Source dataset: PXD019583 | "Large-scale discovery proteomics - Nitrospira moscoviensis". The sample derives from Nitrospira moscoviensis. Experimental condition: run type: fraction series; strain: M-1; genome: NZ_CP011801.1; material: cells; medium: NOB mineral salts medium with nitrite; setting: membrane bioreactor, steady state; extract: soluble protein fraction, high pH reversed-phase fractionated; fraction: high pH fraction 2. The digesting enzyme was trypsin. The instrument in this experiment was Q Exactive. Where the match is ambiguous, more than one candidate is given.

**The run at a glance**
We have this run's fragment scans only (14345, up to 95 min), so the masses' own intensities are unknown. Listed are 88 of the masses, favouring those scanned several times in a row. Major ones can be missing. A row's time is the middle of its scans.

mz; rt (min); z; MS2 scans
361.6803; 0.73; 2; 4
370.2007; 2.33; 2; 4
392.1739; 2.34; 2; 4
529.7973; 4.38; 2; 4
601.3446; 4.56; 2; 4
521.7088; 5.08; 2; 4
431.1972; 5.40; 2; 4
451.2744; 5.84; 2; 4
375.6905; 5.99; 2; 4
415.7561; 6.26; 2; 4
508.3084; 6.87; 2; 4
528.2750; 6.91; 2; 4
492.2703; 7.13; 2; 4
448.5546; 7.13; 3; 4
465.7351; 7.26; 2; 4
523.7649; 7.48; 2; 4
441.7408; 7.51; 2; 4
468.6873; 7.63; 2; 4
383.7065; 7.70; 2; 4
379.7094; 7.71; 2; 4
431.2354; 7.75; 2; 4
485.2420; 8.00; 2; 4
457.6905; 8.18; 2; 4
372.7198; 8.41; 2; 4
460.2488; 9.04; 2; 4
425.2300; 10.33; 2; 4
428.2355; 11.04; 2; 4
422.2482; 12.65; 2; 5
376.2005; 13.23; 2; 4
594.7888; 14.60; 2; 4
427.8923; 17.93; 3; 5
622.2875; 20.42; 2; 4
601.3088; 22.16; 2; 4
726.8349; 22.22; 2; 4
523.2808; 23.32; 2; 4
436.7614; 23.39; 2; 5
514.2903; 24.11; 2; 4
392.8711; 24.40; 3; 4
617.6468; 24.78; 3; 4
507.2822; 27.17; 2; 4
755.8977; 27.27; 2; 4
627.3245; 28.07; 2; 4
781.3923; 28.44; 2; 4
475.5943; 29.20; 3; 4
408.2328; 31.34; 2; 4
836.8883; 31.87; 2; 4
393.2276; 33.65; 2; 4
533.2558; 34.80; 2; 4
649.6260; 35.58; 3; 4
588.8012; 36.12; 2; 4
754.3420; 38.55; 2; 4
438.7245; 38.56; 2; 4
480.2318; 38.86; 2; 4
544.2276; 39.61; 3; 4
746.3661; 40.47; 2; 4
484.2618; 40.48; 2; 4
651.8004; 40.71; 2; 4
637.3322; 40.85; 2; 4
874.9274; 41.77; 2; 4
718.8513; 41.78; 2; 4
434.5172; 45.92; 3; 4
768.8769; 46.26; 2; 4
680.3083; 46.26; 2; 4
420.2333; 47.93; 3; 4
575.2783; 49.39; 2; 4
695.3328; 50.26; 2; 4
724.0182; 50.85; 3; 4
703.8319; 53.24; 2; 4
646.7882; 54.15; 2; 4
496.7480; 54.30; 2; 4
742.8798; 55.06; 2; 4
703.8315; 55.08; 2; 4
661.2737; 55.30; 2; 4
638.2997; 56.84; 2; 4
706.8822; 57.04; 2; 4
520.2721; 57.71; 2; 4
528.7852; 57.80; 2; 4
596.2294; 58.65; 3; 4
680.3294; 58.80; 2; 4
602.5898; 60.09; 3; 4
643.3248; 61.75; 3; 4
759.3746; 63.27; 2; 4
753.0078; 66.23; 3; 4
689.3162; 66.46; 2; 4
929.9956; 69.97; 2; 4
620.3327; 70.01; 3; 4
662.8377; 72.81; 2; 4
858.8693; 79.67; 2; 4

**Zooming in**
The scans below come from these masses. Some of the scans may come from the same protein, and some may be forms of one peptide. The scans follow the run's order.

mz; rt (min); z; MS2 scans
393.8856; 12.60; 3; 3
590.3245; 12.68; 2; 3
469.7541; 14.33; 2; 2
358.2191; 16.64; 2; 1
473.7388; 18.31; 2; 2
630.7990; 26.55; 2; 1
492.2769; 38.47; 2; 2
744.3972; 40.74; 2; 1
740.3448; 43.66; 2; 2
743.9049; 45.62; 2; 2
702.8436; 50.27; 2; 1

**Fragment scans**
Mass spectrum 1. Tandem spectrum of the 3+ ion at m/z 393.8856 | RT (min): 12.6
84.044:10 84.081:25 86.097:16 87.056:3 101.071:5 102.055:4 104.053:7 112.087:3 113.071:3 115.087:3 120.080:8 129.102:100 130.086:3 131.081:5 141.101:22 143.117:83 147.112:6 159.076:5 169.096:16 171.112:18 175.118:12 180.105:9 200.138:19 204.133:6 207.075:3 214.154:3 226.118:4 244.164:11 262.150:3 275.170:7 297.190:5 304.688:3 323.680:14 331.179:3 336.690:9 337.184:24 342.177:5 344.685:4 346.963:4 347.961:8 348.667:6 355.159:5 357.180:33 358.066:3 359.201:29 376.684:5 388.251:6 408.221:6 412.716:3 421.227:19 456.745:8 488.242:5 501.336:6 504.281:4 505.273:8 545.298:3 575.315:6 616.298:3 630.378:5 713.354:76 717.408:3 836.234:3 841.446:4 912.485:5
Peptide matches:
1. AVPAKPQEPSR (0.99)
Matched peaks:
84.044 Imm-E-H2O
84.081 Imm-K-NH3
101.071 Imm-Q
102.055 Imm-E
112.087 Imm-R-NH3
141.101 internal-PA-CO
143.117 a2
169.096 internal-PA
171.112 b2
175.118 y1
180.105 y3++
200.138 internal-AK
226.118 internal-PQ
262.150 y2
297.190 internal-PAK
337.184 y9+++
342.177 y3-NH3
348.667 y6-NH3++
355.159 internal-PQE
357.180 y6++
359.201 y3
412.716 y7-NH3++
421.227 y7++
456.745 y8++
488.242 y4
505.273 y9++
616.298 y5
713.354 y6
841.446 y7
912.485 y8

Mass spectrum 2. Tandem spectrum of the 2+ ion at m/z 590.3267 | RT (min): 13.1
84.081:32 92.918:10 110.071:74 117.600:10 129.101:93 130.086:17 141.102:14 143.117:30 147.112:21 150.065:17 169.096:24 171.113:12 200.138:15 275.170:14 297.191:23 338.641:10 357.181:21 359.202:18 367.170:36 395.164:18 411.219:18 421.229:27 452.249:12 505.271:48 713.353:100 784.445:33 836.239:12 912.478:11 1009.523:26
Same neutral mass as scan 1, at another charge and at about the same time. Shared peaks include that scan's b2, y3, y6, y6++, y7++, y8 and y9++.
Peptide matches:
1. AVPAKPQEPSR (0.98)
Matched peaks:
84.081 Imm-K-NH3
143.117 a2
171.113 b2
297.191 internal-PAK
357.181 y6++
359.202 y3
411.219 b8++
421.229 y7++
505.271 y9++
713.353 y6
912.478 y8
1009.523 y9

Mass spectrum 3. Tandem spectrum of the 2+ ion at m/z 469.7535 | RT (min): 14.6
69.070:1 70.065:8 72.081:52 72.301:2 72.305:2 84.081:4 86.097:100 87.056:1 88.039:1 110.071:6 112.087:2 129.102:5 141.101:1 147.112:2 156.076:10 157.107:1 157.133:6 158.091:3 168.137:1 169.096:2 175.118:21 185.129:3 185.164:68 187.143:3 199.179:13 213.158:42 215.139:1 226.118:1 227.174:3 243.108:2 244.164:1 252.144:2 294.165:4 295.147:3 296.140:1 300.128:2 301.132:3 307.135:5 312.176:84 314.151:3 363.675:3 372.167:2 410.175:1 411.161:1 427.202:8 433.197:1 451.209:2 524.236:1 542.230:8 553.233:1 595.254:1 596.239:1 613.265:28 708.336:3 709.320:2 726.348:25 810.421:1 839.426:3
Peptide matches:
1. VLIADDHR (0.99)
Matched peaks:
72.081 Imm-V
86.097 Imm-L/I
88.039 Imm-D
110.071 Imm-H
112.087 Imm-R-NH3
157.107 y1-H2O
157.133 internal-IA-CO
158.091 y1-NH3
175.118 y1
185.129 internal-IA
185.164 a2
199.179 internal-LI-CO
213.158 b2
227.174 internal-LI
294.165 y2-H2O
295.147 y2-NH3
307.135 y5++
312.176 y2
363.675 y6++
410.175 y3-NH3
427.202 y3
542.230 y4
595.254 y5-H2O
596.239 y5-NH3
613.265 y5
708.336 y6-H2O
709.320 y6-NH3
726.348 y6
839.426 y7

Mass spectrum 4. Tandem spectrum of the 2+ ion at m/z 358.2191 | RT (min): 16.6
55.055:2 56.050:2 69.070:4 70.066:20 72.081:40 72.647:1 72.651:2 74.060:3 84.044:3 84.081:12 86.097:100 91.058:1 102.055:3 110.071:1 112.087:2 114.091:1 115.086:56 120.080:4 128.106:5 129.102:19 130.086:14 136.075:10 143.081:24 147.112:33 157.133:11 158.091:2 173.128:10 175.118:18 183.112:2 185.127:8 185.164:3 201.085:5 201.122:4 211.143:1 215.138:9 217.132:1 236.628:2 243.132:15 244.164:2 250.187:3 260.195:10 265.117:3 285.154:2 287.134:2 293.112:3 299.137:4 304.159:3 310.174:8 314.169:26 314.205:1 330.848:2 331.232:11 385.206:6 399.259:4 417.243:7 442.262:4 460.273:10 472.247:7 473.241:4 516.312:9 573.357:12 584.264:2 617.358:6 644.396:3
Peptide matches:
1. AALEAIK (0.99)
Matched peaks:
84.044 Imm-E-H2O
84.081 Imm-K-NH3
86.097 Imm-L/I
102.055 Imm-E
115.086 a2
129.102 y1-H2O
130.086 y1-NH3
143.081 b2
147.112 y1
157.133 internal-AL-CO
185.127 internal-AL
201.085 internal-EA
215.138 internal-LE-CO
243.132 internal-LE
260.195 y2
314.169 internal-ALE
314.205 y3-NH3
331.232 y3
385.206 b4
442.262 y4-H2O
460.273 y4
573.357 y5
644.396 y6

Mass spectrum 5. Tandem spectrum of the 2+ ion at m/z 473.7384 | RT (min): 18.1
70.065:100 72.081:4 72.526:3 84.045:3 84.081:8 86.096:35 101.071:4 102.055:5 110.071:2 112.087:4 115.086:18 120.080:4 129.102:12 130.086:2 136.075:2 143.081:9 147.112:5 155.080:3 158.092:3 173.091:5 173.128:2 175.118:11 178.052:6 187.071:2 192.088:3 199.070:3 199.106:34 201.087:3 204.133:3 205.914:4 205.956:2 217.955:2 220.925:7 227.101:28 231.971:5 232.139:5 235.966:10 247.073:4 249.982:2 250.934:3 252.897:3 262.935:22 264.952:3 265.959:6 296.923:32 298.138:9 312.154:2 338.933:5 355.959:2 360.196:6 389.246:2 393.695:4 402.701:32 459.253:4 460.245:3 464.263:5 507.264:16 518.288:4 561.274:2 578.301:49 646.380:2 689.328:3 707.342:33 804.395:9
Peptide matches:
1. AAPEAFQGR (0.99)
Matched peaks:
70.065 Imm-P
84.045 Imm-E-H2O
101.071 Imm-Q
102.055 Imm-E
112.087 Imm-R-NH3
115.086 a2
120.080 Imm-F
143.081 b2
158.092 y1-NH3
173.091 internal-EA-CO
175.118 y1
199.106 internal-PE-CO
201.087 internal-EA
227.101 internal-PE
232.139 y2
298.138 internal-APE
360.196 y3
393.695 y7-H2O++
402.701 y7++
507.264 y4
561.274 y5-NH3
578.301 y5
689.328 y6-H2O
707.342 y6
804.395 y7

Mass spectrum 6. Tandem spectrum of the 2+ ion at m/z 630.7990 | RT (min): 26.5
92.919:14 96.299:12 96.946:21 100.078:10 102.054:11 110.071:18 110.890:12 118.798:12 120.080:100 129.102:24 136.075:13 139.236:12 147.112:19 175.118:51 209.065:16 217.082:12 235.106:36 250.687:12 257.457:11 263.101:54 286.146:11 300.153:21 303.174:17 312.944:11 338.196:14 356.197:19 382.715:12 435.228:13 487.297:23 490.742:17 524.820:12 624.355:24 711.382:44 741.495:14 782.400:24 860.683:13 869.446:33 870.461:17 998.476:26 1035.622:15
Peptide matches:
1. FDESASHALQR (0.99)
Matched peaks:
102.054 Imm-E
110.071 Imm-H
120.080 Imm-F
175.118 y1
217.082 internal-ES
235.106 a2
263.101 b2
286.146 y2-NH3
303.174 y2
356.197 y6++
382.715 y7-H2O++
435.228 y8++
487.297 y4
490.742 y9-H2O++
624.355 y5
711.382 y6
869.446 y8

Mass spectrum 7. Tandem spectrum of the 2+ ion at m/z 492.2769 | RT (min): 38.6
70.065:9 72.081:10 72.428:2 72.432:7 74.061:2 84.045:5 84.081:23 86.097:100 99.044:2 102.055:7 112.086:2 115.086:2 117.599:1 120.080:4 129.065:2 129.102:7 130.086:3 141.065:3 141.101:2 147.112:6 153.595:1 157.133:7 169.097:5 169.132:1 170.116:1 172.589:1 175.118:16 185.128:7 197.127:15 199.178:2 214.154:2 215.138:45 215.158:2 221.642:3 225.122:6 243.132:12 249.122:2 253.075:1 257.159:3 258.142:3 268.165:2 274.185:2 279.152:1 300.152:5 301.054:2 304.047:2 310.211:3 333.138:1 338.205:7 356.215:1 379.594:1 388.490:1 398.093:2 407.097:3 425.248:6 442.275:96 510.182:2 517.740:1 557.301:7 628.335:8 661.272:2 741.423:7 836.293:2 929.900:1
Peptide matches:
1. ELLADPAVR (0.99)
Matched peaks:
70.065 Imm-P
72.081 Imm-V
84.045 Imm-E-H2O
86.097 Imm-L/I
102.055 a1
112.086 Imm-R-NH3
141.101 internal-PA-CO
157.133 internal-LA-CO
169.097 internal-PA
175.118 y1
185.128 internal-LA
215.138 a2
221.642 y4++
225.122 b2-H2O
243.132 b2
257.159 y2-NH3
268.165 internal-PAV
274.185 y2
279.152 y5++
300.152 internal-LAD
338.205 b3-H2O
356.215 b3
425.248 y4-NH3
442.275 y4
557.301 y5
628.335 y6
741.423 y7

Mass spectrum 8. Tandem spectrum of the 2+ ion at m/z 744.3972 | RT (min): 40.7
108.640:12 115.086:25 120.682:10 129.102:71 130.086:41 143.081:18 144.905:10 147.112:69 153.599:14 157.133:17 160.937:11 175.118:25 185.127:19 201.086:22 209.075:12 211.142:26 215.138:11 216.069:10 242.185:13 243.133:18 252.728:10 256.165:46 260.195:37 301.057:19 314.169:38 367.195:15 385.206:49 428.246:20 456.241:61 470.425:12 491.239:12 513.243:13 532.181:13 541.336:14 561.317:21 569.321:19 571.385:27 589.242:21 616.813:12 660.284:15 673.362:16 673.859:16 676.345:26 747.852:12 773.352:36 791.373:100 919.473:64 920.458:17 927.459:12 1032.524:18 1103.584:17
Relative to scan 4, the neutral mass is about 772.36 Da heavier. The peaks in common include scan 4's b2, b4, y1 and y2. Moved by the same mass: that scan's y3 to 1103.584 (y10 here).
Peptide matches:
1. AALEAIKN(+0.98)DTEALK (0.99)
Matched peaks:
115.086 a2
129.102 y1-H2O
130.086 y1-NH3
143.081 b2
147.112 y1
157.133 internal-AL-CO
185.127 internal-AL
201.086 internal-EA
215.138 internal-LE-CO
242.185 y2-H2O
243.133 internal-LE
256.165 b3
260.195 y2
314.169 internal-ALE
367.195 b4-H2O
385.206 b4
428.246 a5
456.241 b5
561.317 y5
569.321 b6
616.813 y11++
673.362 y12++
673.859 y12++ M+1
676.345 y6
773.352 y7-H2O
791.373 y7
919.473 y8
927.459 b9
1103.584 y10

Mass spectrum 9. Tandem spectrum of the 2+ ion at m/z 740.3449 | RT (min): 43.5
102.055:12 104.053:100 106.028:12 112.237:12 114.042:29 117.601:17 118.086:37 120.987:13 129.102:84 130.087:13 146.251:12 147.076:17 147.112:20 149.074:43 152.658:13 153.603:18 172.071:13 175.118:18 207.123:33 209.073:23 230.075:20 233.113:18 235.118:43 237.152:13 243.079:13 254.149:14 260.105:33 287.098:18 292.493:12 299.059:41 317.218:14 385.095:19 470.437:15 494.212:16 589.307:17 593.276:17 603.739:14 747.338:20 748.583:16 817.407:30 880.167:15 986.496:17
Peptide matches:
1. MQPHPGVTIDNGDV (0.90)
Matched peaks:
104.053 Imm-M
118.086 y1
233.113 y2
243.079 b2-NH3
254.149 internal-PGV
260.105 b2
287.098 internal-DNG
494.212 b4
589.307 internal-PHPGVT

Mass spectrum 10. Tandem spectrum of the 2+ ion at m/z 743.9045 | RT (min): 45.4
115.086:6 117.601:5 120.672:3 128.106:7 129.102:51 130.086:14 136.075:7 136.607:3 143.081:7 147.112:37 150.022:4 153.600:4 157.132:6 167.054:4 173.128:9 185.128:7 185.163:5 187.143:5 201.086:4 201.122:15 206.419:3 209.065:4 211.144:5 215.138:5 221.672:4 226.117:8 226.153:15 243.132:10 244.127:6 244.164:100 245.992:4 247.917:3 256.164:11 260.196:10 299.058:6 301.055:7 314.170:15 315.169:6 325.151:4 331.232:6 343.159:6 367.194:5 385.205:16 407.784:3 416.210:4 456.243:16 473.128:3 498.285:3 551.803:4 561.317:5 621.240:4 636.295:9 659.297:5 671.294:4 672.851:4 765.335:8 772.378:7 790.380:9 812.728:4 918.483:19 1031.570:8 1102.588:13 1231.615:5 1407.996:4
Relative to scan 8, this peptide measures about 0.99 Da lighter. The peaks in common include that scan's b2, b3, b4, b5, y1, y2 and y5. Shifted by that mass: scan 8's y7 to 790.380, y8 to 918.483, y10 to 1102.588.
Peptide matches:
1. AALEAIKNDTEALK (0.99)
Matched peaks:
115.086 a2
129.102 y1-H2O
130.086 y1-NH3
143.081 b2
147.112 y1
256.164 b3
260.196 y2
314.170 internal-ALE
331.232 y3
367.194 b4-H2O
385.205 b4
456.243 b5
551.803 y10++
561.317 y5
772.378 y7-H2O
790.380 y7
918.483 y8
1031.570 y9
1102.588 y10

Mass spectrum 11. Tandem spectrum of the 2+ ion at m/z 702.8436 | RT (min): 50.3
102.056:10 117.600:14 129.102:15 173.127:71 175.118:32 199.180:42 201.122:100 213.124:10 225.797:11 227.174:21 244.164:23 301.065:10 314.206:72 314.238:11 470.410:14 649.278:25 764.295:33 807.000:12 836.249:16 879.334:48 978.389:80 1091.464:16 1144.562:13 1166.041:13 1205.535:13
Peptide matches:
1. SILIVDDSEEER (0.99)
Matched peaks:
102.056 Imm-E
173.127 a2
175.118 y1
199.180 internal-IL-CO
201.122 b2
227.174 internal-IL
314.206 b3
649.278 y5
764.295 y6
879.334 y7
978.389 y8
1091.464 y9

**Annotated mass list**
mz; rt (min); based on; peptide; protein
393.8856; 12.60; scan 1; AVPAKPQEPSR; Uncharacterized protein (A0A0K2G9F8)
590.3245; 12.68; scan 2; AVPAKPQEPSR; Uncharacterized protein (A0A0K2G9F8)
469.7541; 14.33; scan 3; VLIADDHR; liaR
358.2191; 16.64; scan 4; AALEAIK; DUF4398 domain-containing protein (A0A0K2G6Y9)
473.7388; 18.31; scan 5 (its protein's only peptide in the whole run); AAPEAFQGR; Putative Outer membrane lipoprotein Slp (A0A0K2G8S3) (rests on one peptide)
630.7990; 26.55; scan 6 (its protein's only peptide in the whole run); FDESASHALQR; DUF4365 domain-containing protein (A0A0K2GHL4) (rests on one peptide)
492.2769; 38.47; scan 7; ELLADPAVR; Uncharacterized protein (A0A0K2G9F8)
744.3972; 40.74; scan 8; AALEAIKN(+0.98)DTEALK; DUF4398 domain-containing protein (A0A0K2G6Y9)
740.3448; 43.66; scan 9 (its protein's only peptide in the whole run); MQPHPGVTIDNGDV; Helix-turn-helix domain protein (A0A0K2GFG3) (rests on one peptide)
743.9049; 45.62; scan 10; AALEAIKNDTEALK; DUF4398 domain-containing protein (A0A0K2G6Y9)
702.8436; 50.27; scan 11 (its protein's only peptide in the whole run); SILIVDDSEEER; Putative Response regulator, CheY-like (A0A0K2GD68) (rests on one peptide)

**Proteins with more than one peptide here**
- Scans 1, 2 and 7: 2 peptides of Uncharacterized protein (NITMOv2_1058, A0A0K2G9F8). These scans cover residues 48-56 and 175-185 of its 479 residues.
- Scans 4, 8 and 10: 2 peptides of DUF4398 domain-containing protein (NITMOv2_0279, A0A0K2G6Y9). These scans cover residues 139-152 of its 206 residues.